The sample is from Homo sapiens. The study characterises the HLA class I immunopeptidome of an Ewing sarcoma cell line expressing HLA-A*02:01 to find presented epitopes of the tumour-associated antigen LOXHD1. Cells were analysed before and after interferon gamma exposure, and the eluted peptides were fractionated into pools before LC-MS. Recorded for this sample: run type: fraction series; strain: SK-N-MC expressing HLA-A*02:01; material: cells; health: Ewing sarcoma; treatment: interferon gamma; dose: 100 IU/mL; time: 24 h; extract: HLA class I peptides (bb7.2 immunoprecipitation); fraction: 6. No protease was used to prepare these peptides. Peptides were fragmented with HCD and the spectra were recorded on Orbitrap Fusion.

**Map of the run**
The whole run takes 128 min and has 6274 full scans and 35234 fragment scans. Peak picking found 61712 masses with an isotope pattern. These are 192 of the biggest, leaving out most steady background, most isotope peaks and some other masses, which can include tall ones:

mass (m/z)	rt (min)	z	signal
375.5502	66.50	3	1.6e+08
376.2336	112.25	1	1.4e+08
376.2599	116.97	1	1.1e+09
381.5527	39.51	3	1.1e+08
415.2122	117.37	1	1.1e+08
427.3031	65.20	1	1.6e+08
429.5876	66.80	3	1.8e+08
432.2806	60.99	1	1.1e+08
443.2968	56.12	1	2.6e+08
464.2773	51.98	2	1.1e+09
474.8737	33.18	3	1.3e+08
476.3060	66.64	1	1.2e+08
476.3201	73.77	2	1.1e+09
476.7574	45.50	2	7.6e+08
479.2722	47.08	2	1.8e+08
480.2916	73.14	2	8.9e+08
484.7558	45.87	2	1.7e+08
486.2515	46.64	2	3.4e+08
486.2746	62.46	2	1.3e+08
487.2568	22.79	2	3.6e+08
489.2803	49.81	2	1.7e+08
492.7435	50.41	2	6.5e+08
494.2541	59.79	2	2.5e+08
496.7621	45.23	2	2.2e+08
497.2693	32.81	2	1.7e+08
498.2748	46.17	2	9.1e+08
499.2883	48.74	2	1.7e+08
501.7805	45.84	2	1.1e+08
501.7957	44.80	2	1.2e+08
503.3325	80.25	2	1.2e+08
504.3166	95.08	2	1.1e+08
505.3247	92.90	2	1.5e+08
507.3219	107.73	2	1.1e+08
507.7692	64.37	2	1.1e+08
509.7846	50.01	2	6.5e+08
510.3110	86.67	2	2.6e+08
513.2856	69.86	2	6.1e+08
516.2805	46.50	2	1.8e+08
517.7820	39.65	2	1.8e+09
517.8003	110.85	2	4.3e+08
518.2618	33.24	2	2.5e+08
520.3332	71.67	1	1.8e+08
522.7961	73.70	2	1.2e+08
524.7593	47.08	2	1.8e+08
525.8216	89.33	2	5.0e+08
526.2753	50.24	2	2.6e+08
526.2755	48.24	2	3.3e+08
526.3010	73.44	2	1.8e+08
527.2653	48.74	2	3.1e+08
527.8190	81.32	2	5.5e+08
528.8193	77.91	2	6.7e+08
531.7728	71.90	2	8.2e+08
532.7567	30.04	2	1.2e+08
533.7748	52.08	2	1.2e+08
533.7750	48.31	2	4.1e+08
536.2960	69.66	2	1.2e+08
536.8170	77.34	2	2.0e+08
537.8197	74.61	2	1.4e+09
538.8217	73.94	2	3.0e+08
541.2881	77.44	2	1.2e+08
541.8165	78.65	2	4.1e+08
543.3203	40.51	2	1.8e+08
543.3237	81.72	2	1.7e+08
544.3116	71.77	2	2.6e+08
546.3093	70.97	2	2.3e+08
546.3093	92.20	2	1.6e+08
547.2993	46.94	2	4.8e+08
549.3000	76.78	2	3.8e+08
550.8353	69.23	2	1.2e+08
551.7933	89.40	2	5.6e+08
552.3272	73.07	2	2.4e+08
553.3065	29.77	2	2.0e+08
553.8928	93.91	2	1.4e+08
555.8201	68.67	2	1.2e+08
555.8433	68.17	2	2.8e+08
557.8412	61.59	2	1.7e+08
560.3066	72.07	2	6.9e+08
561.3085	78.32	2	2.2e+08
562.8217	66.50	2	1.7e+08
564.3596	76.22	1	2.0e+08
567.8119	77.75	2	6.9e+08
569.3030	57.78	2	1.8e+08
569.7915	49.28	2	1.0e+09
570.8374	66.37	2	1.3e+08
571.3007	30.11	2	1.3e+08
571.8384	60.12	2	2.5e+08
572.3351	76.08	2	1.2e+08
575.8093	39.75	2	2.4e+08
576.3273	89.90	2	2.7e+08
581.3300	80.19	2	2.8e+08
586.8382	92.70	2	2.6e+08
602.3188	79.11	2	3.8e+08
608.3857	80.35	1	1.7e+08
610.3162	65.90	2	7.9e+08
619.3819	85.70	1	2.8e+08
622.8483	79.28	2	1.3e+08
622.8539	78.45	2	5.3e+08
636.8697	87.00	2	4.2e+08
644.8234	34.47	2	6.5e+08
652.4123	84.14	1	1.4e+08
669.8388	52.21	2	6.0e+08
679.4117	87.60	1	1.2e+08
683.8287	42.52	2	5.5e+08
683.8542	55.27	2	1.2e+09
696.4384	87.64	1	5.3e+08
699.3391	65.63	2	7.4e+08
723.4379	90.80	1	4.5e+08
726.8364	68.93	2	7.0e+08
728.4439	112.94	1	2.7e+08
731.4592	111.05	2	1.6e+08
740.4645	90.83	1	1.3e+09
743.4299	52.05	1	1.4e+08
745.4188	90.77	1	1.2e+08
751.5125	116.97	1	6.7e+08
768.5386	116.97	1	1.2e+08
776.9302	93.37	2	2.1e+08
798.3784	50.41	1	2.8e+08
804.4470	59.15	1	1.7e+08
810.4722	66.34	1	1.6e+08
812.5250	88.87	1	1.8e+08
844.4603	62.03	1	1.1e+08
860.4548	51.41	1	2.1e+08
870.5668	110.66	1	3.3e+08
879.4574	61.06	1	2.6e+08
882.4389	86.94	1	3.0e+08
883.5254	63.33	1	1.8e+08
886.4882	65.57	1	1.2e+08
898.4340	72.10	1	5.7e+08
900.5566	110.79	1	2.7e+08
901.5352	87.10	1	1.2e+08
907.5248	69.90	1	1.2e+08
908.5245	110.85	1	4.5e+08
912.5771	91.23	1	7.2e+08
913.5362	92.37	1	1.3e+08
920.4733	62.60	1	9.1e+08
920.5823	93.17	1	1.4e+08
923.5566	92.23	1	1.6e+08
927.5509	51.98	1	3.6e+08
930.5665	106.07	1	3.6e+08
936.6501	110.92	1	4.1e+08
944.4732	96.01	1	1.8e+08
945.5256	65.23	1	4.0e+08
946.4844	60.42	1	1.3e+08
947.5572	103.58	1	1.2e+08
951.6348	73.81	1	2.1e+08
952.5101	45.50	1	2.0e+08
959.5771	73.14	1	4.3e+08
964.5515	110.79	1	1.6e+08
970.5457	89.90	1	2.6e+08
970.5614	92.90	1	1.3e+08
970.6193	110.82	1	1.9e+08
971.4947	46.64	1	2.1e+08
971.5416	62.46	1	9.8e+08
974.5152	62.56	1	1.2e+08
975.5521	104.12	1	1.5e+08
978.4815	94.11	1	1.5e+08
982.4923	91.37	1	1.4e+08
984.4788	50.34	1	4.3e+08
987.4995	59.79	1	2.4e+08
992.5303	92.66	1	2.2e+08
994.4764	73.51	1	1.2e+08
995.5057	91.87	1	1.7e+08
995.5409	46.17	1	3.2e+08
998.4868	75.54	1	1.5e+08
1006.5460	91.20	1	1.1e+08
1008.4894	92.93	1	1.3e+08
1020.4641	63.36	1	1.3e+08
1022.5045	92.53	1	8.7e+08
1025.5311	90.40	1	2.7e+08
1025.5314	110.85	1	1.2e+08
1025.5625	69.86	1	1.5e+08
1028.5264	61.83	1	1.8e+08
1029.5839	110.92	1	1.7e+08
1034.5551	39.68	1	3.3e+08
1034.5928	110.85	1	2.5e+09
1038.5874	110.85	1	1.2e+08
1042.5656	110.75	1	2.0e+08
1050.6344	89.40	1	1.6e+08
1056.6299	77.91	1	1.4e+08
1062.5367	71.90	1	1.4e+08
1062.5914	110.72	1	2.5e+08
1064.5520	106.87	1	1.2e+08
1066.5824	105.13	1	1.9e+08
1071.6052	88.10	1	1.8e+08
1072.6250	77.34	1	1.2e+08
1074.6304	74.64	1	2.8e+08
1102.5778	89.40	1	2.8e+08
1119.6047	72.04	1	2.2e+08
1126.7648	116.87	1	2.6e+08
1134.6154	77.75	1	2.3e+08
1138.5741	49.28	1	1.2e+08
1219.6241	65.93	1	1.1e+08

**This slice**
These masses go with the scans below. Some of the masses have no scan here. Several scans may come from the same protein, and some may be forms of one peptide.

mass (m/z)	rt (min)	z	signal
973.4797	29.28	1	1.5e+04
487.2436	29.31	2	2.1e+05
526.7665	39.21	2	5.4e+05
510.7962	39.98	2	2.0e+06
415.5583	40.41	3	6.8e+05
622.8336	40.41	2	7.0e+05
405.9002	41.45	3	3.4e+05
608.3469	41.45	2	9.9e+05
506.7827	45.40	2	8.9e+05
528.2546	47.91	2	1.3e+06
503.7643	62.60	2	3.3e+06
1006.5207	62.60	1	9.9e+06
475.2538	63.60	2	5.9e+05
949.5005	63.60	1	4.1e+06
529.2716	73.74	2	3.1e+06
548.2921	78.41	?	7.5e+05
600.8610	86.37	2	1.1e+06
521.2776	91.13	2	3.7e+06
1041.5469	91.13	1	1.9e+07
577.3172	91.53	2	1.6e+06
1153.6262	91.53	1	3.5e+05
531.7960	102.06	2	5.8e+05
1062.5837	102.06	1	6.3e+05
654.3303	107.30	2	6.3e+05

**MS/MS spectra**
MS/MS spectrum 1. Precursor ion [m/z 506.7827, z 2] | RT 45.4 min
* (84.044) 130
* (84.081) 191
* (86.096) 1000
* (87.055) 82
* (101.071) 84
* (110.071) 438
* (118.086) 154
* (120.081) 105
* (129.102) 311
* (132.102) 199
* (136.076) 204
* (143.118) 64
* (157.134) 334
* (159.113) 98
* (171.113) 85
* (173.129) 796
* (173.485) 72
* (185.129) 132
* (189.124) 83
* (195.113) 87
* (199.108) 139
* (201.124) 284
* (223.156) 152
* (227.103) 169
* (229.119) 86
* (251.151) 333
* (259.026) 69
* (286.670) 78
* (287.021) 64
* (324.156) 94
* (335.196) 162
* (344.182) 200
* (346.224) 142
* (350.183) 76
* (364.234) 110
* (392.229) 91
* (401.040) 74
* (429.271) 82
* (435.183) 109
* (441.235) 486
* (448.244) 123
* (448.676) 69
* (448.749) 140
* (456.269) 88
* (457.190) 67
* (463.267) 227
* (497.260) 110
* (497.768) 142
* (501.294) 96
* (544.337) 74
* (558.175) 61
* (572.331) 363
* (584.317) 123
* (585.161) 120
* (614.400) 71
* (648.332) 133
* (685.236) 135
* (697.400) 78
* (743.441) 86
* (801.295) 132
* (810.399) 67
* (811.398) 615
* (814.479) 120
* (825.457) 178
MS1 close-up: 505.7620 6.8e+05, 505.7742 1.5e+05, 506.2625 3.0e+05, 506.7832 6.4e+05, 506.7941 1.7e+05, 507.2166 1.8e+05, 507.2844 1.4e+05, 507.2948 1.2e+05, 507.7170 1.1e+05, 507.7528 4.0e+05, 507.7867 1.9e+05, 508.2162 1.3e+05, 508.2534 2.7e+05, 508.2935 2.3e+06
Likeliest peptide: HLIHAPPEV
Probability correct: 99%
Protein: Phosphatidylinositol 4-phosphate 3-kinase C2 domain-containing subunit beta (PIK3C2B, O00750)
Fragment annotation:
| m/z | ion |
|---|---|
| 86.096 | immonium L/I |
| 441.235 | y4 |
| 110.071 | immonium H |
| 572.331 | b5 |
| 251.151 | b2 |
| 344.182 | y3 |
| 335.196 | b6²⁺ |
| 118.086 | y1 |
| 223.156 | a2 |
| 346.224 | b3-H2O |
| 448.749 | b8²⁺ iso1 |
| 84.044 | immonium E-H2O |
| 448.244 | b8²⁺ |
| 364.234 | b3 |
| 501.294 | b4 |
| 324.156 | int PPE |
| 229.119 | y2-H2O |
| 286.670 | b5²⁺ |
| 544.337 | a5 |

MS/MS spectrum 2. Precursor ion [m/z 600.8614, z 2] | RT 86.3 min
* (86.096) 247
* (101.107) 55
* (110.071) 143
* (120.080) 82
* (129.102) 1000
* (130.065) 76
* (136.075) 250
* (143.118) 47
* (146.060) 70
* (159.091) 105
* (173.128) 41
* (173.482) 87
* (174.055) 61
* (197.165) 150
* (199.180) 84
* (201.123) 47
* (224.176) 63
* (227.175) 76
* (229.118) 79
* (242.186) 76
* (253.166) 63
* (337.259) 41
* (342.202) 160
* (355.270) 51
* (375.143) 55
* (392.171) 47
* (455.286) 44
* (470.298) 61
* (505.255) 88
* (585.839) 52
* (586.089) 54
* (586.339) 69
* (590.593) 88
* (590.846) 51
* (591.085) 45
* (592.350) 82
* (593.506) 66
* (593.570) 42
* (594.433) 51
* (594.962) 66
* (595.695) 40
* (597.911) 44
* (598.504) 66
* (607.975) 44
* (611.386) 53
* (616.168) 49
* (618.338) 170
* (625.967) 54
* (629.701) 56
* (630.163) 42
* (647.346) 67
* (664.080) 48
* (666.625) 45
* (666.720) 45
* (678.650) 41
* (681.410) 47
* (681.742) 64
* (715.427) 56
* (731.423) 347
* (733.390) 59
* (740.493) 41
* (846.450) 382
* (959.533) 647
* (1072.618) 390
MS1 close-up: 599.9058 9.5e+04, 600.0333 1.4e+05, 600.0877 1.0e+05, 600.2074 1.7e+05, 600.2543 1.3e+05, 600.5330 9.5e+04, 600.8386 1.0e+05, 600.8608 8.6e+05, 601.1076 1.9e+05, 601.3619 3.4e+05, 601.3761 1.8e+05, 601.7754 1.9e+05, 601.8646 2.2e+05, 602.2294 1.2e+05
Likeliest peptide: KLIDILLRNC
Probability correct: 99%
Protein: Dual E2 ubiquitin-conjugating enzyme/E3 ubiquitin-protein ligase BIRC6 (BIRC6, Q9NR09)
Fragment annotation:
| m/z | ion |
|---|---|
| 959.533 | y8 |
| 1072.618 | y9 |
| 846.450 | y7 |
| 731.423 | y6 |
| 86.096 | immonium L/I |
| 618.338 | y5 |
| 342.202 | int LID |
| 505.255 | y4 |
| 592.350 | parent-NH3²⁺ |
| 242.186 | b2 |
| 224.176 | b2-H2O |
| 470.298 | b4 |
| 375.143 | y3-NH3 |
| 101.107 | a1 |
| 355.270 | b3 |
| 392.171 | y3 |
| 455.286 | int LIDI |
| 337.259 | b3-H2O |

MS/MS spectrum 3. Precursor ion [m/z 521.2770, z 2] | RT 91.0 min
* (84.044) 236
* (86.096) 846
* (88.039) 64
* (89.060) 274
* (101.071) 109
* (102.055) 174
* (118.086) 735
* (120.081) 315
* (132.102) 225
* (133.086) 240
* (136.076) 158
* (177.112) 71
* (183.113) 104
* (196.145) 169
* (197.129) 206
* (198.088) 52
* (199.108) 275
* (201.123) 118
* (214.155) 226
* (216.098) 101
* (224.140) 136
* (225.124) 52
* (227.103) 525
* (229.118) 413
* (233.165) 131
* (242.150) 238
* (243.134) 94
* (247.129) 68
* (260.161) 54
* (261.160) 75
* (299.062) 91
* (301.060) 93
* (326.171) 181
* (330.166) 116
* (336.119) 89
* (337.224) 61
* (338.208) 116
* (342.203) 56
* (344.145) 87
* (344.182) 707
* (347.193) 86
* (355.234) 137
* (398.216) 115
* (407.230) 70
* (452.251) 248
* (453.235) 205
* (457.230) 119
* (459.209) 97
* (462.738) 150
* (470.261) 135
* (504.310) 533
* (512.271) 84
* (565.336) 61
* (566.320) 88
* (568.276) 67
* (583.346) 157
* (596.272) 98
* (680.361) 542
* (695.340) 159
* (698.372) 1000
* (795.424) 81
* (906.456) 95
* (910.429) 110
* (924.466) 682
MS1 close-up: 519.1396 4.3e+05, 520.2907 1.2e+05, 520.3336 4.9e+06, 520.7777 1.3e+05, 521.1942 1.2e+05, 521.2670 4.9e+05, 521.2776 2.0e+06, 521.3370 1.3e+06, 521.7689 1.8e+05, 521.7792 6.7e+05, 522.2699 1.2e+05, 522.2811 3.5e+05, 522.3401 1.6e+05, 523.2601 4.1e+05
Likeliest peptide: QLLDLDPEV
Probability correct: 99%
Protein: Golgi phosphoprotein 3 (GOLPH3, Q9H4A6)
Fragment annotation:
| m/z | ion |
|---|---|
| 698.372 | b6 |
| 86.096 | immonium L/I |
| 118.086 | y1 |
| 344.182 | y3 |
| 924.466 | b8 |
| 680.361 | b6-H2O |
| 227.103 | int PE |
| 229.118 | y2-H2O |
| 199.108 | int PE-CO |
| 452.251 | b4-H2O |
| 242.150 | b2 |
| 84.044 | immonium E-H2O |
| 214.155 | a2 |
| 453.235 | b4-NH3 |
| 326.171 | y3-H2O |
| 102.055 | immonium E |
| 583.346 | b5 |
| 355.234 | b3 |
| 224.140 | b2-H2O |
| 470.261 | b4 |
| 457.230 | int LDLD |
| 338.208 | b3-NH3 |
| 101.071 | a1 |
| 459.209 | y4 |
| 906.456 | b8-H2O |
| 566.320 | b5-NH3 |
| 344.145 | int DLD |
| 512.271 | parent-H2O²⁺ |
| 795.424 | b7 |
| 247.129 | y2 |
| 88.039 | immonium D |
| 337.224 | b3-H2O |
| 565.336 | b5-H2O |
| 342.203 | int LLD |
| 225.124 | b2-NH3 |

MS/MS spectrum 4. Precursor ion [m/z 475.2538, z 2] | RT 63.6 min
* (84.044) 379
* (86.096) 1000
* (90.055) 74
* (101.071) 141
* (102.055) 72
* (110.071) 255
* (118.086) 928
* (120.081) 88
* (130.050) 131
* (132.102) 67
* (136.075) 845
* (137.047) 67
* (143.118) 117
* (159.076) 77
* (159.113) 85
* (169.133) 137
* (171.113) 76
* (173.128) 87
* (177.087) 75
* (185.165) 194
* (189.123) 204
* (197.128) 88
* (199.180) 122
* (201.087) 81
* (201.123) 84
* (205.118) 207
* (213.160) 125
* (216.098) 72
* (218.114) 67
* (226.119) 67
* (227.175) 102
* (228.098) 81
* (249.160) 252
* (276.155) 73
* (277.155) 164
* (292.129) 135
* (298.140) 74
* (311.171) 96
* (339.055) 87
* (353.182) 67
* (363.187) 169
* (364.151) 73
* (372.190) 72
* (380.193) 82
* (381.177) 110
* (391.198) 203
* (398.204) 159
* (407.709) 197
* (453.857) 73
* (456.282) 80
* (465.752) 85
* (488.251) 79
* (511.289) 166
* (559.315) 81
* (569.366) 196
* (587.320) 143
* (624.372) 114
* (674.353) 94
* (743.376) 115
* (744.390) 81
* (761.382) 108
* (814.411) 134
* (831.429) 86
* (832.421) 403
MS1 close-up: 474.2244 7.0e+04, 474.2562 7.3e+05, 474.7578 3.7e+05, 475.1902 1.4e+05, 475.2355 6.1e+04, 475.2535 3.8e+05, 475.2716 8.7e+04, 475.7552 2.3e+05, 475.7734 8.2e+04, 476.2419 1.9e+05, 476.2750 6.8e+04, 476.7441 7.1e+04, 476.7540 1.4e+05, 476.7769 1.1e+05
Likeliest peptide: YINPVSSAV
Probability correct: 99%
Protein: Dual E2 ubiquitin-conjugating enzyme/E3 ubiquitin-protein ligase BIRC6 (BIRC6, Q9NR09)
Fragment annotation:
| m/z | ion |
|---|---|
| 86.096 | immonium L/I |
| 118.086 | y1 |
| 136.075 | immonium Y |
| 832.421 | b8 |
| 249.160 | a2 |
| 189.123 | y2 |
| 391.198 | b3 |
| 363.187 | y4 |
| 277.155 | b2 |
| 398.204 | int NPVS |
| 587.320 | b5 |
| 169.133 | int PV-CO |
| 814.411 | b8-H2O |
| 743.376 | b7-H2O |
| 761.382 | b7 |
| 311.171 | int NPV |
| 674.353 | b6 |
| 197.128 | int PV |
| 559.315 | y6 |
| 488.251 | b4 |
| 159.076 | int SA |
| 171.113 | y2-H2O |
| 276.155 | y3 |

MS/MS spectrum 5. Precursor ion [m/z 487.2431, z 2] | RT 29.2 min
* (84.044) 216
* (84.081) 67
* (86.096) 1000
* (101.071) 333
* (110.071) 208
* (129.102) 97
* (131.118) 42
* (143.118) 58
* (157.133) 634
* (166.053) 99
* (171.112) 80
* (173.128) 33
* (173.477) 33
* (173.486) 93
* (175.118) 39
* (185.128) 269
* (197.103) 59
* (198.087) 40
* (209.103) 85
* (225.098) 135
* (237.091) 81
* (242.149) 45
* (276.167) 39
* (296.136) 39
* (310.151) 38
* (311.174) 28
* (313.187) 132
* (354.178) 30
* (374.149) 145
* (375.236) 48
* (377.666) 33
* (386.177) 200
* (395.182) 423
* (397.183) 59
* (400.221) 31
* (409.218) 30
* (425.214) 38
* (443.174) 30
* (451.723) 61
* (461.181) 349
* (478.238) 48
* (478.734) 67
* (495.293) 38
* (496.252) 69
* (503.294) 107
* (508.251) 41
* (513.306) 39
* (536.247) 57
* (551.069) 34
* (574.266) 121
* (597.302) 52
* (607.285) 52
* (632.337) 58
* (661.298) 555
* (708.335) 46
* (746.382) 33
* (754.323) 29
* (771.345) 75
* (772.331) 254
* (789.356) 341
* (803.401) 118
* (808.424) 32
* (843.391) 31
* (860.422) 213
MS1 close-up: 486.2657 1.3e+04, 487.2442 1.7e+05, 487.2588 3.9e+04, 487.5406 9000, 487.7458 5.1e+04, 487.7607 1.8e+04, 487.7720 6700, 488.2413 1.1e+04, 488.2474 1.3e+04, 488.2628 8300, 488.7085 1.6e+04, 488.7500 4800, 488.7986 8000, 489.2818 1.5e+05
Likeliest peptide: ALQSLSHAM(ox)
Probability correct: 99%
Protein: Dual E2 ubiquitin-conjugating enzyme/E3 ubiquitin-protein ligase BIRC6 (BIRC6, Q9NR09)
Fragment annotation:
| m/z | ion |
|---|---|
| 86.096 | immonium L/I |
| 157.133 | a2 |
| 661.298 | y6 |
| 395.182 | y7²⁺ |
| 461.181 | y4 |
| 789.356 | y7 |
| 101.071 | immonium Q |
| 185.128 | b2 |
| 772.331 | y7-NH3 |
| 84.044 | immonium Q-NH3 |
| 110.071 | immonium H |
| 386.177 | y7-H2O²⁺ |
| 374.149 | y3 |
| 225.098 | int SH |
| 313.187 | b3 |
| 574.266 | y5 |
| 166.053 | y1 |
| 209.103 | int HA |
| 237.091 | y2 |
| 771.345 | y7-H2O |
| 478.734 | parent-NH3²⁺ |
| 451.723 | y8²⁺ |
| 397.183 | y4-CH4SO |
| 197.103 | int SH-CO |
| 597.302 | y6-CH4SO |
| 478.238 | parent-H2O²⁺ |
| 242.149 | int LQ |
| 296.136 | int SHA |
| 513.306 | b5 |
| 425.214 | int SLSH |
| 495.293 | b5-H2O |
| 310.151 | y3-CH4SO |
| 808.424 | b8 |
| 400.221 | b4 |
| 409.218 | int LSHA |
| 443.174 | y4-H2O |

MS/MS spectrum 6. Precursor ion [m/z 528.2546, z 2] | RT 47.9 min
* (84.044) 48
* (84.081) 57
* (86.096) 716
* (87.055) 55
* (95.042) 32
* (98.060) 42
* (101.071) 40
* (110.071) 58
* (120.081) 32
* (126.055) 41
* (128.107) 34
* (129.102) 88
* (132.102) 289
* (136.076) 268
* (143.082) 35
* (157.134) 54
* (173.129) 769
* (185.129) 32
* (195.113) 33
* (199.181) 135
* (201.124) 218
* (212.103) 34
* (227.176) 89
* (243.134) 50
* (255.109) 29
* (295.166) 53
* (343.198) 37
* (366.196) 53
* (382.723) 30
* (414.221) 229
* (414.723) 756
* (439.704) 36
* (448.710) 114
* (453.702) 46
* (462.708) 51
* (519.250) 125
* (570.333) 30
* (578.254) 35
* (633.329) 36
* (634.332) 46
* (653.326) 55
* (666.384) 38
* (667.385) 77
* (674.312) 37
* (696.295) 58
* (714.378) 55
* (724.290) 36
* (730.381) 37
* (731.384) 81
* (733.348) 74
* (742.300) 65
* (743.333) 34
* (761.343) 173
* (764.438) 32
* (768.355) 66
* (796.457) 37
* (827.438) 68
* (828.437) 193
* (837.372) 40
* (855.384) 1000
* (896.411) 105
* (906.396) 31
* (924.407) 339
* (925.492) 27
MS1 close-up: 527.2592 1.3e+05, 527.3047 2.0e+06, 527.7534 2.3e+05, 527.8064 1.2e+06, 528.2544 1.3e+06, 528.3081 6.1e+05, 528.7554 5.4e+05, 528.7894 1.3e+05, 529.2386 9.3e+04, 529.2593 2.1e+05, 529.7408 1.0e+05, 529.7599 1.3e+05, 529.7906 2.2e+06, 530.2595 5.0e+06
Likeliest peptide: SLSDRDSYL
Probability correct: 99%
Protein: mRNA decay activator protein ZFP36L2 (ZFP36L2, P47974)
Fragment annotation:
| m/z | ion |
|---|---|
| 855.384 | y7 |
| 173.129 | a2 |
| 86.096 | immonium L/I |
| 924.407 | b8 |
| 132.102 | y1 |
| 136.076 | immonium Y |
| 201.124 | b2 |
| 761.343 | b7 |
| 519.250 | parent-H2O²⁺ |
| 896.411 | a8 |
| 733.348 | a7 |
| 768.355 | y6 |
| 653.326 | y5 |
| 295.166 | y2 |
| 462.708 | b8²⁺ |
| 453.702 | b8-H2O²⁺ |
| 837.372 | y7-H2O |
| 674.312 | b6 |
| 743.333 | b7-H2O |
| 906.396 | b8-H2O |

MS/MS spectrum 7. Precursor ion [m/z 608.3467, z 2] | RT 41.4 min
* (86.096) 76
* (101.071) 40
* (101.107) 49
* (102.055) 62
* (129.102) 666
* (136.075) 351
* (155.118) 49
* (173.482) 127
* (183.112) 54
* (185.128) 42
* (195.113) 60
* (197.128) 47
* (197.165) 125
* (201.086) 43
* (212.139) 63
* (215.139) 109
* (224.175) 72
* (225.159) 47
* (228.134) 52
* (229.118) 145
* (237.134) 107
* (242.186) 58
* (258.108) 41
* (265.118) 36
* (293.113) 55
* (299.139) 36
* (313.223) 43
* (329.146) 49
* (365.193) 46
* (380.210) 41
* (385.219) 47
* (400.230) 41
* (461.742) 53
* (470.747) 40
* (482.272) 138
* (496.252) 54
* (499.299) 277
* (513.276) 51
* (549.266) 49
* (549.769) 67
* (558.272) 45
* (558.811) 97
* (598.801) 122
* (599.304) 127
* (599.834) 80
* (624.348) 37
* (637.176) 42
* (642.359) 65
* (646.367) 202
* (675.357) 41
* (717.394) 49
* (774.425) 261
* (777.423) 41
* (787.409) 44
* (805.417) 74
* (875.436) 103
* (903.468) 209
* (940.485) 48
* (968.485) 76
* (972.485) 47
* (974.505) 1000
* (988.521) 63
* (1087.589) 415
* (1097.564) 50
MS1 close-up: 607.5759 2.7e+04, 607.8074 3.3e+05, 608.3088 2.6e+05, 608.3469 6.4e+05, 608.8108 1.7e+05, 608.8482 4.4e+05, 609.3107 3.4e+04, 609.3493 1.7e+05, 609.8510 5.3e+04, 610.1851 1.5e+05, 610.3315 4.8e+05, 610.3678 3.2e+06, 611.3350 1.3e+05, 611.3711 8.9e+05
Likeliest peptide: KLAEQFPRQV
Probability correct: 99%
Protein: Transcription factor BTF3 homolog 4 (BTF3L4, Q96K17)
Fragment annotation:
| m/z | ion |
|---|---|
| 974.505 | y8 |
| 1087.589 | y9 |
| 499.299 | y4 |
| 774.425 | y6 |
| 903.468 | y7 |
| 646.367 | y5 |
| 229.118 | y2-NH3 |
| 482.272 | y4-NH3 |
| 599.834 | parent-NH3²⁺ |
| 86.096 | immonium L/I |
| 224.175 | b2-H2O |
| 102.055 | immonium E |
| 242.186 | b2 |
| 228.134 | y2-H2O |
| 717.394 | b6 |
| 101.107 | a1 |
| 329.146 | int AEQ |
| 385.219 | y3-NH3 |
| 225.159 | b2-NH3 |
| 313.223 | b3 |
| 201.086 | int AE |
| 185.128 | int LA |
| 258.108 | int EQ |
| 101.071 | immonium Q |

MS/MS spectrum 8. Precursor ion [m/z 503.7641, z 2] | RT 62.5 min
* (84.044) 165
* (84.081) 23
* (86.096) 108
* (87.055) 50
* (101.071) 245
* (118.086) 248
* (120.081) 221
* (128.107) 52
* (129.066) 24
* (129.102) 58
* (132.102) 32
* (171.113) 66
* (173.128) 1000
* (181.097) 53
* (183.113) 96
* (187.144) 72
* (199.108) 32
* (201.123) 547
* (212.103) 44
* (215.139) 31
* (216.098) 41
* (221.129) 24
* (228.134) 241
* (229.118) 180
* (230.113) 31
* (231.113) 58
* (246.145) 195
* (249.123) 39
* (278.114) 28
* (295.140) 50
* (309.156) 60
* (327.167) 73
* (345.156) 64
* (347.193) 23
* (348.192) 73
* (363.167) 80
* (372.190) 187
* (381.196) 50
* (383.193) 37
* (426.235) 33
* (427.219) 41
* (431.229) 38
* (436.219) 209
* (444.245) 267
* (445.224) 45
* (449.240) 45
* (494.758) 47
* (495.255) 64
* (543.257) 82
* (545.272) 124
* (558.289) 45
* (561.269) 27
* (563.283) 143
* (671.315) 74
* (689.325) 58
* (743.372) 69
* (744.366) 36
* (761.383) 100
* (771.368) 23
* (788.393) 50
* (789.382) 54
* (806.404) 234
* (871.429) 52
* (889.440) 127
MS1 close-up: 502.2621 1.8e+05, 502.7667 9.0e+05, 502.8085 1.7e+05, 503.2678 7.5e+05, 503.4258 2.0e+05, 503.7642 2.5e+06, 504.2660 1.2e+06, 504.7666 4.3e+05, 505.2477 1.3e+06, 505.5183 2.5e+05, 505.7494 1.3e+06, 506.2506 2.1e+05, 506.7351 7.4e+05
Likeliest peptide: TVFTNPTQV
Probability correct: 99%
Protein: Runt-related transcription factor 3 (RUNX3, Q13761)
Fragment annotation:
| m/z | ion |
|---|---|
| 173.128 | a2 |
| 201.123 | b2 |
| 444.245 | y4 |
| 118.086 | y1 |
| 101.071 | immonium Q |
| 228.134 | y2-H2O |
| 806.404 | y7 |
| 120.081 | immonium F |
| 246.145 | y2 |
| 229.118 | y2-NH3 |
| 84.044 | immonium Q-NH3 |
| 563.283 | b5 |
| 889.440 | b8 |
| 545.272 | b5-H2O |
| 761.383 | b7 |
| 183.113 | b2-H2O |
| 363.167 | int FTN |
| 348.192 | b3 |
| 327.167 | int PTQ |
| 743.372 | b7-H2O |
| 171.113 | int PT-CO |
| 495.255 | parent-NH3²⁺ |
| 345.156 | int FTN-H2O |
| 309.156 | int PTQ-H2O |
| 231.113 | int FT-H2O |
| 789.382 | y7-NH3 |
| 181.097 | int PT-H2O |
| 871.429 | b8-H2O |
| 87.055 | immonium N |
| 788.393 | y7-H2O |
| 494.758 | parent-H2O²⁺ |
| 558.289 | y5 |
| 449.240 | b4 |
| 212.103 | int NP |
| 216.098 | int TN |
| 427.219 | y4-NH3 |
| 249.123 | int FT |
| 431.229 | b4-H2O |
| 426.235 | y4-H2O |
| 199.108 | int PT |
| 230.113 | int TQ |
| 221.129 | int FT-CO |
| 347.193 | y3 |

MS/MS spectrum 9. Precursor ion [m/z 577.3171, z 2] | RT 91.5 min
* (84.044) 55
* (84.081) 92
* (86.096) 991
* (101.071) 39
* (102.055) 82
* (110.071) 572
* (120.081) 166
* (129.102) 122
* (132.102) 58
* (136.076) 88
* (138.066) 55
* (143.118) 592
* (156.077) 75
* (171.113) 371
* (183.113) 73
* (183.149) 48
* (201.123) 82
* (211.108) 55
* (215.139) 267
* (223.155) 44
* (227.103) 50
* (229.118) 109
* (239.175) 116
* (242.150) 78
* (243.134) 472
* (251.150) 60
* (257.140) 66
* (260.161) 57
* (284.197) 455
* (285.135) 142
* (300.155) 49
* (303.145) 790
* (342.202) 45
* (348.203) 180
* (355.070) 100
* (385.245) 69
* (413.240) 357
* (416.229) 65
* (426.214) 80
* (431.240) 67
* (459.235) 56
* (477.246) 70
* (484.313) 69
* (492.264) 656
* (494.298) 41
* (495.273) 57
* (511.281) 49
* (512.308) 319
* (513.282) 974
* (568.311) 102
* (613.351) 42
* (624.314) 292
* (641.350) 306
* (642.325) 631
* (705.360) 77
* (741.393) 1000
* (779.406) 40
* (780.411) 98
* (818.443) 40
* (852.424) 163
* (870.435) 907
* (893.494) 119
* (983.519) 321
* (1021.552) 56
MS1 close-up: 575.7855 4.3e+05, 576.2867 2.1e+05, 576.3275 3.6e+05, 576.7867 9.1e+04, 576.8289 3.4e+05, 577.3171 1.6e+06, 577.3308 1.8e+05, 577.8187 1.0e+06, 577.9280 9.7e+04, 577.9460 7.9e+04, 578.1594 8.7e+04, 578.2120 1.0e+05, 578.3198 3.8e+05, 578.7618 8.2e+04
Likeliest peptide: GLLEVEPLHF
Probability correct: 99%
Protein: Dual E2 ubiquitin-conjugating enzyme/E3 ubiquitin-protein ligase BIRC6 (BIRC6, Q9NR09)
Fragment annotation:
| m/z | ion |
|---|---|
| 741.393 | y6 |
| 86.096 | immonium L/I |
| 513.282 | y4 |
| 870.435 | y7 |
| 303.145 | y2 |
| 492.264 | y8²⁺ |
| 642.325 | y5 |
| 143.118 | a2 |
| 110.071 | immonium H |
| 243.134 | int LE |
| 284.197 | b3 |
| 171.113 | b2 |
| 413.240 | b4 |
| 983.519 | y8 |
| 512.308 | b5 |
| 641.350 | b6 |
| 624.314 | y5-H2O |
| 215.139 | int LE-CO |
| 348.203 | int PLH |
| 120.081 | immonium F |
| 852.424 | y7-H2O |
| 285.135 | y2-H2O |
| 229.118 | int EV |
| 568.311 | parent-H2O²⁺ |
| 102.055 | immonium E |
| 201.123 | int EV-CO |
| 477.246 | int EPLH |
| 484.313 | a5 |
| 385.245 | a4 |
| 416.229 | y3 |
| 251.150 | int LH |
| 495.273 | y4-H2O |
| 211.108 | int EV-H2O |
| 84.044 | immonium E-H2O |
| 227.103 | int EP |
| 342.202 | int LEV |
| 223.155 | int LH-CO |
| 613.351 | a6 |
| 494.298 | b5-H2O |

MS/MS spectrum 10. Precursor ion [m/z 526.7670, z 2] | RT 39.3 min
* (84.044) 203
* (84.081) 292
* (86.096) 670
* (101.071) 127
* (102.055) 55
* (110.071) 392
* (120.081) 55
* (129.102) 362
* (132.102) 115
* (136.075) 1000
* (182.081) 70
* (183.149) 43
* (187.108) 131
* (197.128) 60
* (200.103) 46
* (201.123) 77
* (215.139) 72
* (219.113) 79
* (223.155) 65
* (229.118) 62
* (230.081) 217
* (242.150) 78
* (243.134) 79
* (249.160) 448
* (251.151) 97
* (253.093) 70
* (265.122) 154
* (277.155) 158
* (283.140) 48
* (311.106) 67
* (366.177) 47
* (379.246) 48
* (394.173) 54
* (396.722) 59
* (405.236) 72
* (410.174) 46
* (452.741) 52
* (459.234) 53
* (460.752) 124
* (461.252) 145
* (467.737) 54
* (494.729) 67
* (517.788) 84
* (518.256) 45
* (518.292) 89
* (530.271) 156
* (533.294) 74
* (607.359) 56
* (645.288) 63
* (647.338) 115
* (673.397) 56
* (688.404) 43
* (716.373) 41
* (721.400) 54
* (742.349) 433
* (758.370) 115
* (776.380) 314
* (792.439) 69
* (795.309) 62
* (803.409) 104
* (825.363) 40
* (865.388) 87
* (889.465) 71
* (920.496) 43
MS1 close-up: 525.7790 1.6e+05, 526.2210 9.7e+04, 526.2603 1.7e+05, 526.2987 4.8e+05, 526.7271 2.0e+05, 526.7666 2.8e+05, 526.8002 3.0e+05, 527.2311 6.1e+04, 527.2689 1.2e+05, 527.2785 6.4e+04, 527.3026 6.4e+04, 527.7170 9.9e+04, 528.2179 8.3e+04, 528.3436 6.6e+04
Likeliest peptide: YLENVSSQL
Probability correct: 99%
Protein: Fibrous sheath-interacting protein 2 (FSIP2, Q5CZC0)
Fragment annotation:
| m/z | ion |
|---|---|
| 136.075 | immonium Y |
| 86.096 | immonium L/I |
| 249.160 | a2 |
| 776.380 | y7 |
| 84.044 | immonium E-H2O |
| 277.155 | b2 |
| 101.071 | immonium Q |
| 647.338 | y6 |
| 758.370 | y7-H2O |
| 132.102 | y1 |
| 243.134 | y2-NH3 |
| 242.150 | y2-H2O |
| 533.294 | y5 |
| 889.465 | y8 |
| 102.055 | immonium E |
| 518.256 | parent-NH3²⁺ |
Likely interfering peptide: KLHDINAQL, charge 2, m/z 526.30; its peaks: b3 379.246, b5 607.359, b6 721.400, b7 792.439, b8 920.496

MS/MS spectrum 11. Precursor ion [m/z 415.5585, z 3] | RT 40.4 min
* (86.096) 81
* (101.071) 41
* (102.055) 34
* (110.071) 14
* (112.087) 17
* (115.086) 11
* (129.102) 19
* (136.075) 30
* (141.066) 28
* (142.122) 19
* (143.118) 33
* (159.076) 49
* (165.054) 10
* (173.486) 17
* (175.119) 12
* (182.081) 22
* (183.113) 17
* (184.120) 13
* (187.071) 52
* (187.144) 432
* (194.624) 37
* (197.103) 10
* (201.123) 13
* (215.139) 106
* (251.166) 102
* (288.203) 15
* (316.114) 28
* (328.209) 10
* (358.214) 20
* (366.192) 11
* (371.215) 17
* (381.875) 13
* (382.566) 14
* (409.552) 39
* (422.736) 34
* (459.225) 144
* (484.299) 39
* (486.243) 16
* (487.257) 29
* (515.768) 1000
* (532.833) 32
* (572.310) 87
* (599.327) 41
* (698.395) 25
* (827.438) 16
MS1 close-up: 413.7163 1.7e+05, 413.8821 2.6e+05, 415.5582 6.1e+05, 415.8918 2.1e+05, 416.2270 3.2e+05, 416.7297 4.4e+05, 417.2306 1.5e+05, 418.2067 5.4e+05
Likeliest peptide: TLGEEVDGRRL
Probability correct: 99%
Protein: Dual E2 ubiquitin-conjugating enzyme/E3 ubiquitin-protein ligase BIRC6 (BIRC6, Q9NR09)
Fragment annotation:
| m/z | ion |
|---|---|
| 515.768 | y9²⁺ |
| 187.144 | a2 |
| 215.139 | b2 |
| 251.166 | y4²⁺ |
| 572.310 | y10²⁺ |
| 86.096 | immonium L/I |
| 187.071 | int GE |
| 159.076 | int GE-CO |
| 599.327 | y5-NH3 |
| 409.552 | parent-H2O³⁺ |
| 484.299 | y4-NH3 |
| 422.736 | y7²⁺ |
| 102.055 | immonium E |
| 487.257 | y8²⁺ |
| 316.114 | int GEE |
| 698.395 | y6-NH3 |
| 358.214 | y6²⁺ |
| 112.087 | immonium R-NH3 |
| 827.438 | y7-NH3 |
| 288.203 | y2 |
| 381.875 | y10³⁺ |

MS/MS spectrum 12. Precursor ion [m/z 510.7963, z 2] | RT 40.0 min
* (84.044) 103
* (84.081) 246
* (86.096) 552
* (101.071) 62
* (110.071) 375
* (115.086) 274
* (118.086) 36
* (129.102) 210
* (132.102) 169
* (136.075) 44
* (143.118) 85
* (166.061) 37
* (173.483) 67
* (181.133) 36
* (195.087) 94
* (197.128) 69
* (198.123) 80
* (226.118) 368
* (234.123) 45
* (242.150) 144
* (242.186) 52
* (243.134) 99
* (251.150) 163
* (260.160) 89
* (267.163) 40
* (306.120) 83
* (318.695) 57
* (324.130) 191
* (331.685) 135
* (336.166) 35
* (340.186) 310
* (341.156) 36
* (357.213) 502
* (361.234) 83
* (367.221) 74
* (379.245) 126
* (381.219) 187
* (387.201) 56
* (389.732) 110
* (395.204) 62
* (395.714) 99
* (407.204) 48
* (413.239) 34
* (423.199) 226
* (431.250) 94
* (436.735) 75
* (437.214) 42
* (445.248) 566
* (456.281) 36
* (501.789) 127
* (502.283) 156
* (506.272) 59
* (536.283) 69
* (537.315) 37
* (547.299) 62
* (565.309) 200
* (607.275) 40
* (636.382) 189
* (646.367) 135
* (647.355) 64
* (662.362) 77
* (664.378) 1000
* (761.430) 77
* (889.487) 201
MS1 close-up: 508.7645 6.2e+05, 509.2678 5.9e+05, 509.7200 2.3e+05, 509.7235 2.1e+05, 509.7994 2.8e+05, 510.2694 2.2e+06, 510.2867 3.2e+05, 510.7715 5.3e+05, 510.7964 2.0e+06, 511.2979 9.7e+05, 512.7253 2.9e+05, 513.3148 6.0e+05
Likeliest peptide: KLHGEVPQI
Probability correct: 99%
Protein: RAB11-binding protein RELCH (RELCH, Q9P260)
Fragment annotation:
| m/z | ion |
|---|---|
| 664.378 | b6 |
| 445.248 | b8²⁺ |
| 86.096 | immonium L/I |
| 357.213 | y3 |
| 110.071 | immonium H |
| 226.118 | int PQ |
| 340.186 | y3-NH3 |
| 84.081 | immonium K-NH3 |
| 423.199 | int HGEV |
| 889.487 | b8 |
| 565.309 | b5 |
| 324.130 | int HGE |
| 636.382 | a6 |
| 381.219 | b7²⁺ |
| 132.102 | y1 |
| 251.150 | int LH |
| 502.283 | parent-NH3²⁺ |
| 242.150 | y2-H2O |
| 646.367 | b6-H2O |
| 501.789 | parent-H2O²⁺ |
| 379.245 | b3 |
| 84.044 | immonium E-H2O |
| 243.134 | y2-NH3 |
| 195.087 | int HG |
| 260.160 | y2 |
| 306.120 | int HGE-H2O |
| 361.234 | b3-H2O |
| 198.123 | int PQ-CO |
| 761.430 | b7 |
| 436.735 | b8-NH3²⁺ |
| 197.128 | int VP |
| 647.355 | b6-NH3 |
| 101.071 | immonium Q |
| 547.299 | b5-H2O |
| 242.186 | b2 |
| 437.214 | int LHGE |
| 537.315 | a5 |
| 456.281 | y4 |

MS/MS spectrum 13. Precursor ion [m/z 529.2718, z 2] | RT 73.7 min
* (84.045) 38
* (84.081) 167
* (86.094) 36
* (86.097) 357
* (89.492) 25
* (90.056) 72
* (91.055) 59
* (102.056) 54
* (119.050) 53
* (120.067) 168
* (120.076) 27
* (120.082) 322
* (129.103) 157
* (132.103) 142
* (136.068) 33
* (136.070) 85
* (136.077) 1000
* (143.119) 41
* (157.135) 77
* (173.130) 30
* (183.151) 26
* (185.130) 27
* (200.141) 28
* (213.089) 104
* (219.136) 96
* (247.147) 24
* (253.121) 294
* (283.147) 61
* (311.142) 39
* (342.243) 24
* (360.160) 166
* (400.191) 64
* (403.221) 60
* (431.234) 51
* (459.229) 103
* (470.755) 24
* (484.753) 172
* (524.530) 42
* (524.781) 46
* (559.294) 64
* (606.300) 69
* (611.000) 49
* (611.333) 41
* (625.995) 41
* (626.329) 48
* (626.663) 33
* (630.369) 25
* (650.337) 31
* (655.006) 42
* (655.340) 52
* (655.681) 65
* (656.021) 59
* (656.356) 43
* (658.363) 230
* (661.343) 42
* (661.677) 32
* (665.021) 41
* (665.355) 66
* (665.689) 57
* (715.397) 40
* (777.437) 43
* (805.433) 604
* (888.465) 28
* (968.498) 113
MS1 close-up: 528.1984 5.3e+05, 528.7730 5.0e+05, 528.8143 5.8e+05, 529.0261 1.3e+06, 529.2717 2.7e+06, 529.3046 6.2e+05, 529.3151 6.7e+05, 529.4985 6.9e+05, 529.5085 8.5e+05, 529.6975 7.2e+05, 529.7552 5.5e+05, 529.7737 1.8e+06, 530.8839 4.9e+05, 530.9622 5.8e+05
Likeliest peptide: KAPDFVFYA
Probability correct: 99%
Protein: Moesin (MSN, P26038) (or a close relative)
Fragment annotation:
| m/z | ion |
|---|---|
| 136.077 | immonium Y |
| 805.433 | b7 |
| 120.082 | immonium F |
| 253.121 | y2 |
| 658.363 | b6 |
| 484.753 | b8²⁺ |
| 84.081 | immonium K-NH3 |
| 360.160 | int PDF |
| 968.498 | b8 |
| 213.089 | int PD |
| 459.229 | int PDFV |
| 90.056 | y1 |
| 606.300 | int PDFVF |
| 400.191 | y3 |
| 559.294 | b5 |
| 283.147 | int FY-CO |
| 403.221 | b7²⁺ |
| 777.437 | a7 |
| 311.142 | int FY |
| 200.141 | b2 |
| 630.369 | a6 |
| 247.147 | int FV |

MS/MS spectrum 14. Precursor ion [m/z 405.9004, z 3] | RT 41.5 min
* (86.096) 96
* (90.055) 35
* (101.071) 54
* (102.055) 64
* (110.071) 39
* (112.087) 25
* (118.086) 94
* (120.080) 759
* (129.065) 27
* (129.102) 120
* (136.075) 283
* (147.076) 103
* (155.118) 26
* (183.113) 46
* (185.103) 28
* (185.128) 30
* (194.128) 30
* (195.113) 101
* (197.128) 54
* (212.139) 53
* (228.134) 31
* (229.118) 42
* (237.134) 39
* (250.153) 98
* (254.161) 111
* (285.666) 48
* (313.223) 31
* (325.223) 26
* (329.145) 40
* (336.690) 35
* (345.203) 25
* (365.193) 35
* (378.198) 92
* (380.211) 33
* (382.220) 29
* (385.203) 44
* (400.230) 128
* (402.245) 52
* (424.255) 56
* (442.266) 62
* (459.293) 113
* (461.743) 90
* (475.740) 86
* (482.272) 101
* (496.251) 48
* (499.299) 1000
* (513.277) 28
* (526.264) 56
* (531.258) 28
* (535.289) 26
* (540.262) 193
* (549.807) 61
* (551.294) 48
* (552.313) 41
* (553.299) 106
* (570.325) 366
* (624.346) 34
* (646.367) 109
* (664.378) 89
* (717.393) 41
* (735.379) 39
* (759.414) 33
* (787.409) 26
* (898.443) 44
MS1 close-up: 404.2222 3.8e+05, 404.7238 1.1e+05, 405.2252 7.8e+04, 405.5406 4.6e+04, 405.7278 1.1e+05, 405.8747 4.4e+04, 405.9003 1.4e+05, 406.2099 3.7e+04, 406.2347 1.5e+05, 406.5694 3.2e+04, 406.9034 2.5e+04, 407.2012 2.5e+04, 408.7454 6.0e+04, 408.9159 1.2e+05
The same neutral mass as scan 7, in a different charge state and at about the same time. Recurring here: scan 7's b3, b6, y4 and y5.
Likeliest peptide: KLAEQFPRQV
Probability correct: 99%
Protein: Transcription factor BTF3 homolog 4 (BTF3L4, Q96K17)
Fragment annotation:
| m/z | ion |
|---|---|
| 499.299 | y4 |
| 120.080 | immonium F |
| 570.325 | b5 |
| 254.161 | int PR |
| 646.367 | y5 |
| 553.299 | b5-NH3 |
| 482.272 | y4-NH3 |
| 250.153 | y4²⁺ |
| 86.096 | immonium L/I |
| 118.086 | y1 |
| 102.055 | immonium E |
| 442.266 | b4 |
| 549.807 | b9²⁺ |
| 424.255 | b4-H2O |
| 101.071 | immonium Q |
| 402.245 | y3 |
| 285.666 | b5²⁺ |
| 229.118 | y2-NH3 |
| 717.393 | b6 |
| 552.313 | b5-H2O |
| 329.145 | int AEQ |
| 313.223 | b3 |
| 228.134 | y2-H2O |
| 185.128 | int LA |
| 382.220 | int PRQ |
| 535.289 | y9-H2O²⁺ |
| 112.087 | immonium R-NH3 |

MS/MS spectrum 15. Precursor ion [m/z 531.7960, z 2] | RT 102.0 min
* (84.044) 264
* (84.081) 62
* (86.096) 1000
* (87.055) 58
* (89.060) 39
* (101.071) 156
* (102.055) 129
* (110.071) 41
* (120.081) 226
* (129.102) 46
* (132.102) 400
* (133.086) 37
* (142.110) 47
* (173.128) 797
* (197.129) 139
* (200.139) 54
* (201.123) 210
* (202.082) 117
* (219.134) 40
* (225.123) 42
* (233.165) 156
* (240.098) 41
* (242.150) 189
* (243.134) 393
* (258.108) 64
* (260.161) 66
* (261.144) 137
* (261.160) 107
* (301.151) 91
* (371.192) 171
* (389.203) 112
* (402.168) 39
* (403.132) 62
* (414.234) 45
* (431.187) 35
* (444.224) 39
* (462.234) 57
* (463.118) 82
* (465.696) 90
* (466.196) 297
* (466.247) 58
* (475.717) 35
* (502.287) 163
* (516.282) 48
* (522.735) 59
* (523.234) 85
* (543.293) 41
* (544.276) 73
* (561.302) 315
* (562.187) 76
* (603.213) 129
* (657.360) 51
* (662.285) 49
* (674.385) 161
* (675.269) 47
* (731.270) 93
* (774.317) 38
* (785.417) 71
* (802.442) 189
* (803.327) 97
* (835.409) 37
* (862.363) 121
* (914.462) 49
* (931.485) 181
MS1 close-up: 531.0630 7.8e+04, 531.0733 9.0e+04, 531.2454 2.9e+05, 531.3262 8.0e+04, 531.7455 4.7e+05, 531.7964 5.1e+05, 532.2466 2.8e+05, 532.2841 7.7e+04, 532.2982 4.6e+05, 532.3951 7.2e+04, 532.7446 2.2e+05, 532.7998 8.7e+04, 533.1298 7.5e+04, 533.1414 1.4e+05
Likeliest peptide: FLSNVLQEL
Probability correct: 99%
Protein: Dual E2 ubiquitin-conjugating enzyme/E3 ubiquitin-protein ligase BIRC6 (BIRC6, Q9NR09)
Fragment annotation:
| m/z | ion |
|---|---|
| 86.096 | immonium L/I |
| 173.128 | int LS-CO |
| 132.102 | y1 |
| 243.134 | y2-H2O |
| 561.302 | b5 |
| 84.044 | immonium E-H2O |
| 120.081 | immonium F |
| 201.123 | int LS |
| 242.150 | int LQ |
| 802.442 | b7 |
| 931.485 | b8 |
| 371.192 | y3-H2O |
| 502.287 | y4 |
| 674.385 | b6 |
| 101.071 | immonium Q |
| 233.165 | a2 |
| 261.144 | y2 |
| 102.055 | immonium E |
| 202.082 | int SN |
| 389.203 | y3 |
| 261.160 | b2 |
| 301.151 | int SNV |
| 544.276 | b5-NH3 |
| 785.417 | b7-NH3 |
| 258.108 | int QE |
| 87.055 | immonium N |
| 462.234 | b4 |
| 657.360 | b6-NH3 |
| 914.462 | b8-NH3 |
| 414.234 | int LSNV |
| 543.293 | b5-H2O |
| 240.098 | int QE-H2O |
| 444.224 | b4-H2O |

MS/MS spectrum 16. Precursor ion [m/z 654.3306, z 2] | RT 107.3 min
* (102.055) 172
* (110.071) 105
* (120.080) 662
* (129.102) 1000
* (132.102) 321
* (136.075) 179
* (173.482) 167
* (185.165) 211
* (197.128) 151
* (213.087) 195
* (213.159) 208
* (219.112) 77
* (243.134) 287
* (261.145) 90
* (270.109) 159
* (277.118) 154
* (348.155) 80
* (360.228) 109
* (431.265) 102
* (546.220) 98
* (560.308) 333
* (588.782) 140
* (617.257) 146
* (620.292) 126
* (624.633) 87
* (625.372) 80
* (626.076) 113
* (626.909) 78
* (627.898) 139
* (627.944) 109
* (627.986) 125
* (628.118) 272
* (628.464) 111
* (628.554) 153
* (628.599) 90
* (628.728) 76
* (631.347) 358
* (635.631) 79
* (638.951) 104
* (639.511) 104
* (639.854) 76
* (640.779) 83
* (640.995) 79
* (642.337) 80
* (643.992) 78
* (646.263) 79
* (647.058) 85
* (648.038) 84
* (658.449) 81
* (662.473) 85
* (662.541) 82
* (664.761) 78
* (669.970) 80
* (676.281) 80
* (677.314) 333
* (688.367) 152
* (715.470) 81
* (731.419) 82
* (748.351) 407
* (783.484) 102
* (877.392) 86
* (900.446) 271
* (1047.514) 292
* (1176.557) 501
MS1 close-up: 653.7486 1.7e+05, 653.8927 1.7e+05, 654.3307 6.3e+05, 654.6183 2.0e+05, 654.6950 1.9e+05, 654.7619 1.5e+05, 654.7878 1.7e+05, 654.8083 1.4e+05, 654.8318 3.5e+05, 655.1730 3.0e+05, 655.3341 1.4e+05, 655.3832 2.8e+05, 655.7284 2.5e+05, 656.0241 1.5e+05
Likeliest peptide: VLFAEAGPDFEL
Probability correct: 99%
Protein: Rhotekin (RTKN, Q9BST9)
Fragment annotation:
| m/z | ion |
|---|---|
| 120.080 | immonium F |
| 1176.557 | b11 |
| 748.351 | y7 |
| 631.347 | b6 |
| 560.308 | b5 |
| 677.314 | y6 |
| 132.102 | y1 |
| 1047.514 | b10 |
| 243.134 | y2-H2O |
| 900.446 | b9 |
| 185.165 | a2 |
| 213.159 | b2 |
| 213.087 | int PD |
| 102.055 | immonium E |
| 270.109 | int GPD |
| 277.118 | int FE |
| 688.367 | b7 |
| 620.292 | y5 |
| 360.228 | b3 |
| 431.265 | b4 |
| 261.145 | y2 |
| 877.392 | y8 |
| 348.155 | int FAE |
| 219.112 | int FA |

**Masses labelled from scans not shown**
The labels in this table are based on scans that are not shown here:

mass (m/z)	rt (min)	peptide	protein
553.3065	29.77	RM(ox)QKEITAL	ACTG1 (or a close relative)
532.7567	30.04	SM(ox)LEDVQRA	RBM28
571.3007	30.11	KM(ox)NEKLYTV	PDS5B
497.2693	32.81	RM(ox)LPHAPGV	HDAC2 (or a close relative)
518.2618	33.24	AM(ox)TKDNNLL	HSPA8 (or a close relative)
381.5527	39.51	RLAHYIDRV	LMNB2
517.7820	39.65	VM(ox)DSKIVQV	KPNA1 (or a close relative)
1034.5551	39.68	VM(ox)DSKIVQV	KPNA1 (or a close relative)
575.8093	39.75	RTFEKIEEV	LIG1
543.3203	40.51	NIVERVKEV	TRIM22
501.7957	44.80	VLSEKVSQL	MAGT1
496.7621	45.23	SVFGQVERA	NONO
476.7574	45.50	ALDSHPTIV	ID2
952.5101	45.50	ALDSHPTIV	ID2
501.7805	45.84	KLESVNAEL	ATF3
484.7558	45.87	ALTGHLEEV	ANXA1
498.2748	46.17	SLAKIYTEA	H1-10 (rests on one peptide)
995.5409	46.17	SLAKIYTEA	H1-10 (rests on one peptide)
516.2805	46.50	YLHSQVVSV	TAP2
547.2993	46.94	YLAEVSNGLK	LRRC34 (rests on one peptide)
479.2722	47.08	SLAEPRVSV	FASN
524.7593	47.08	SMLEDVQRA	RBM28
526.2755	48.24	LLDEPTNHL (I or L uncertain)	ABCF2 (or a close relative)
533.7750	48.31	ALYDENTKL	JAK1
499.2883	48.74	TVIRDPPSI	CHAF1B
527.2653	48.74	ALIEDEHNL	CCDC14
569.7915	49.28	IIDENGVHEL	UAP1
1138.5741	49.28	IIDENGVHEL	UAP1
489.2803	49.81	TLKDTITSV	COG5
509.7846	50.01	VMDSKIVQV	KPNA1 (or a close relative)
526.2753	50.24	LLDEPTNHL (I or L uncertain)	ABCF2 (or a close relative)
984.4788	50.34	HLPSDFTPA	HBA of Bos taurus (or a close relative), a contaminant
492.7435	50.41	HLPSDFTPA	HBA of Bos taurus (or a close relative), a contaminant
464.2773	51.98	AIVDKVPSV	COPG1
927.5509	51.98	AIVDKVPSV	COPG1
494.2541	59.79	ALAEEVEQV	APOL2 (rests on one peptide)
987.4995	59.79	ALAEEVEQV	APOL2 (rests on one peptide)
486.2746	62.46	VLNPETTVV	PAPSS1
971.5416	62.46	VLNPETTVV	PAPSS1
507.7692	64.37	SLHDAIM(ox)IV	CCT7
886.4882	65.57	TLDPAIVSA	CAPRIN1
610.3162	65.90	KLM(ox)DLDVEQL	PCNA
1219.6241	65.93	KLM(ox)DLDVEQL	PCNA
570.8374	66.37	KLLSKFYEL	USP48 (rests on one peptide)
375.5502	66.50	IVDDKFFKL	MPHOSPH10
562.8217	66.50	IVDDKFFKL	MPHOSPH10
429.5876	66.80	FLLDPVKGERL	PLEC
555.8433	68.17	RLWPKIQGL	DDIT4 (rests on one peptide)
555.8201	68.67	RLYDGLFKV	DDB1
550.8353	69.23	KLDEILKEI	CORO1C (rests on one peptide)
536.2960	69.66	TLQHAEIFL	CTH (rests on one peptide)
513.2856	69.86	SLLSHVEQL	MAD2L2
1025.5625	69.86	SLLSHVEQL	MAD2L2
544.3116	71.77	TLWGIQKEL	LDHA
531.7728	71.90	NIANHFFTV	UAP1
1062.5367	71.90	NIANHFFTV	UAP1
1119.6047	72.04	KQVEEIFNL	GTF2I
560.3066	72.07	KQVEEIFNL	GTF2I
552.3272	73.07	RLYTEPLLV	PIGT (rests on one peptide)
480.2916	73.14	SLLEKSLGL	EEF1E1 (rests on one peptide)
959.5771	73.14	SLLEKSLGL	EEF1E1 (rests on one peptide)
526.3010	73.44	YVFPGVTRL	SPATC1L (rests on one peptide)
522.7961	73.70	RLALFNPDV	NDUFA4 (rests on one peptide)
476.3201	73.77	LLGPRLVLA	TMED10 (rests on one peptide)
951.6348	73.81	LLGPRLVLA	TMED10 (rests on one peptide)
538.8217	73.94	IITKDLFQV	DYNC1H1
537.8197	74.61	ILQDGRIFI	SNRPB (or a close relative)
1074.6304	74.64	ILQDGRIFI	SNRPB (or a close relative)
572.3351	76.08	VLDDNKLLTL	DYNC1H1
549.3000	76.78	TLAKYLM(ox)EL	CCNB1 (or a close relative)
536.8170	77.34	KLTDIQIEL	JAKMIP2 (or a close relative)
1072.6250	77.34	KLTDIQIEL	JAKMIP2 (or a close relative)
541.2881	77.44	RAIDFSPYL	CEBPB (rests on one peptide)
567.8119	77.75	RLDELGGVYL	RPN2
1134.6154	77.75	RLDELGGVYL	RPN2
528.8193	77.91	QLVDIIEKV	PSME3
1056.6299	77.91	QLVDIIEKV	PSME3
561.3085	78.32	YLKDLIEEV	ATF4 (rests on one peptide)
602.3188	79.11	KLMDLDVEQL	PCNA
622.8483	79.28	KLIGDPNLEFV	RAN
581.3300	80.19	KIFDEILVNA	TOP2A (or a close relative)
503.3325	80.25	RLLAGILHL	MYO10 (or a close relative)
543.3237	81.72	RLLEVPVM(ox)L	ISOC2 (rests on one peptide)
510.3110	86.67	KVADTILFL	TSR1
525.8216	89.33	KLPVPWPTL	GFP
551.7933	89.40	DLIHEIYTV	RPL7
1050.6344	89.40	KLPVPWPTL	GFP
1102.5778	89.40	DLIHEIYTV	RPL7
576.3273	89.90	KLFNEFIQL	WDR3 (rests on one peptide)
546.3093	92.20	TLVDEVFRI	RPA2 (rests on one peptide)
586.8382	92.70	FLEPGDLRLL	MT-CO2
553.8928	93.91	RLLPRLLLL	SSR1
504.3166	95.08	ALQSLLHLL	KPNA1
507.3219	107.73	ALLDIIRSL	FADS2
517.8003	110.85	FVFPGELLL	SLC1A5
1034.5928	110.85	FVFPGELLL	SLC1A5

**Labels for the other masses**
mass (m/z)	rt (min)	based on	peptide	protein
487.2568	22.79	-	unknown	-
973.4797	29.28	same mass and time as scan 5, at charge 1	ALQSLSHAM(ox)	BIRC6
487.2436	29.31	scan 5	ALQSLSHAM(ox)	BIRC6
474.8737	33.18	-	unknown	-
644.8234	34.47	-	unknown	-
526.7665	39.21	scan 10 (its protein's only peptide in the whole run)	YLENVSSQL	FSIP2 (rests on one peptide)
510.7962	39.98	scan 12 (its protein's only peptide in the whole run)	KLHGEVPQI	RELCH (rests on one peptide)
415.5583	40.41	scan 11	TLGEEVDGRRL	BIRC6
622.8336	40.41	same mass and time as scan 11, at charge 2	TLGEEVDGRRL	BIRC6
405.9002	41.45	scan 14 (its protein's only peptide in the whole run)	KLAEQFPRQV	BTF3L4 (rests on one peptide)
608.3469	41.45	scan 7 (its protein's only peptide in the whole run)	KLAEQFPRQV	BTF3L4 (rests on one peptide)
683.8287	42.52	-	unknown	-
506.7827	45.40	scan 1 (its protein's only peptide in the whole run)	HLIHAPPEV	PIK3C2B (rests on one peptide)
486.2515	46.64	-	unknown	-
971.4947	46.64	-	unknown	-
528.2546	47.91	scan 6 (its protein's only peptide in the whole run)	SLSDRDSYL	ZFP36L2 (rests on one peptide)
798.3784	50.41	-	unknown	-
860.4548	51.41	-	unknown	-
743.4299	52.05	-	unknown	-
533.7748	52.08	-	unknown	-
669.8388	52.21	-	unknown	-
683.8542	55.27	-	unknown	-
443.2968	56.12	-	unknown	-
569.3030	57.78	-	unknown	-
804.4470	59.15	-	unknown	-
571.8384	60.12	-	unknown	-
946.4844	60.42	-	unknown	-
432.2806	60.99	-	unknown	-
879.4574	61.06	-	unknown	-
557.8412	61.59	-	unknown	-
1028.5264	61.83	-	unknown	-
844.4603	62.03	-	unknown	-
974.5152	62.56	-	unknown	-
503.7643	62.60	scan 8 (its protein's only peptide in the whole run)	TVFTNPTQV	RUNX3 (rests on one peptide)
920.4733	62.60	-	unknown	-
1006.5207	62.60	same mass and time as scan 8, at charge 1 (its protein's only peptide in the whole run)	TVFTNPTQV	RUNX3 (rests on one peptide)
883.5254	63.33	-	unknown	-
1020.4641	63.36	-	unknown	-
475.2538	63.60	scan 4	YINPVSSAV	BIRC6
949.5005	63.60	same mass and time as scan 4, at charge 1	YINPVSSAV	BIRC6
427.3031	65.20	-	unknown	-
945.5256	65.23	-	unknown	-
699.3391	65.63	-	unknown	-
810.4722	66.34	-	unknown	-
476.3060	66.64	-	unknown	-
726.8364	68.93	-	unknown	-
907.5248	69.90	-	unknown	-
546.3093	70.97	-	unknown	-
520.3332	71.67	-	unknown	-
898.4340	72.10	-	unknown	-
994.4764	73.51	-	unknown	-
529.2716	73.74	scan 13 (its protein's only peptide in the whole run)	KAPDFVFYA	MSN (or a close relative) (rests on one peptide)
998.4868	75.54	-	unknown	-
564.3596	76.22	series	likely a PEG-type polymer or detergent, in a series with steps of C2H4O	-
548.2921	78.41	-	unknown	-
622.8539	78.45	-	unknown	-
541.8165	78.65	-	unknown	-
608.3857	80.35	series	likely a PEG-type polymer or detergent, in a series with steps of C2H4O	-
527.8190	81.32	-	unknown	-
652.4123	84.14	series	likely a PEG-type polymer or detergent, in a series with steps of C2H4O	-
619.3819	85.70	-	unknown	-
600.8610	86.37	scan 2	KLIDILLRNC	BIRC6
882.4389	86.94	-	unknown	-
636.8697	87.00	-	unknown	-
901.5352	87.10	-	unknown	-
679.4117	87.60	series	likely a PEG-type polymer or detergent, in a series with steps of C2H4O	-
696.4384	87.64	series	likely a PEG-type polymer or detergent, in a series with steps of C2H4O	-
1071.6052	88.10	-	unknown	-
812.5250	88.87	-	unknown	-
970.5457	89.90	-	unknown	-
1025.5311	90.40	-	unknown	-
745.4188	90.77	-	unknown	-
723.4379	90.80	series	likely a PEG-type polymer or detergent, in a series with steps of C2H4O	-
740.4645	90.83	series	likely a PEG-type polymer or detergent, in a series with steps of C2H4O	-
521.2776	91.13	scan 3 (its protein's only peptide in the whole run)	QLLDLDPEV	GOLPH3 (rests on one peptide)
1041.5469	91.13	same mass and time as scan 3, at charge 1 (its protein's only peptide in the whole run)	QLLDLDPEV	GOLPH3 (rests on one peptide)
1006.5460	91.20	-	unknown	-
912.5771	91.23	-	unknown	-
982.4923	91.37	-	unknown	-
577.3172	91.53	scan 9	GLLEVEPLHF	BIRC6
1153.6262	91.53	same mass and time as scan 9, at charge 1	GLLEVEPLHF	BIRC6
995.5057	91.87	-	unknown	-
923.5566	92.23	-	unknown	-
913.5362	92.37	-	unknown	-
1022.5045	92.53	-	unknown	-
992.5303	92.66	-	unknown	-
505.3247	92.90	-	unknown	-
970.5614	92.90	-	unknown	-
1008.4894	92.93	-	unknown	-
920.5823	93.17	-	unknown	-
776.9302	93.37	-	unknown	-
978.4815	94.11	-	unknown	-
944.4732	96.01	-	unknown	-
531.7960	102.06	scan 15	FLSNVLQEL	BIRC6
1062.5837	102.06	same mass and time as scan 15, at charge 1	FLSNVLQEL	BIRC6
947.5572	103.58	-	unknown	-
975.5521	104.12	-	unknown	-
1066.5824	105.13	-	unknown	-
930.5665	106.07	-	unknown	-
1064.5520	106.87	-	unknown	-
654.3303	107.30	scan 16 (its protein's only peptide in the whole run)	VLFAEAGPDFEL	RTKN (rests on one peptide)
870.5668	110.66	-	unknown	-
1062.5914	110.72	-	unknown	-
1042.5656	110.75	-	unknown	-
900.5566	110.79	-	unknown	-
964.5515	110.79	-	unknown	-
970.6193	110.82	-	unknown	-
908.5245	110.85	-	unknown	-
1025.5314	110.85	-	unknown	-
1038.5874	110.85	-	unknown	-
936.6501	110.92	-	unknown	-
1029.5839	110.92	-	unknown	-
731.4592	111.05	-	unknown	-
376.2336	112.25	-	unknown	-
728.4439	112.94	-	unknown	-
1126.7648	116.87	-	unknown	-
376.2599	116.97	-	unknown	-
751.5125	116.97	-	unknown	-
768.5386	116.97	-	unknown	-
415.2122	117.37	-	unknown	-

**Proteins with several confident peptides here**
- Scans 2, 4, 5, 9, 11 and 15: 6 peptides of Dual E2 ubiquitin-conjugating enzyme/E3 ubiquitin-protein ligase BIRC6 (BIRC6, Q9NR09). These scans cover residues 1559-1568, 1616-1624, 1821-1831, 2095-2103, 3395-3404 and 4330-4338 of its 4857 residues.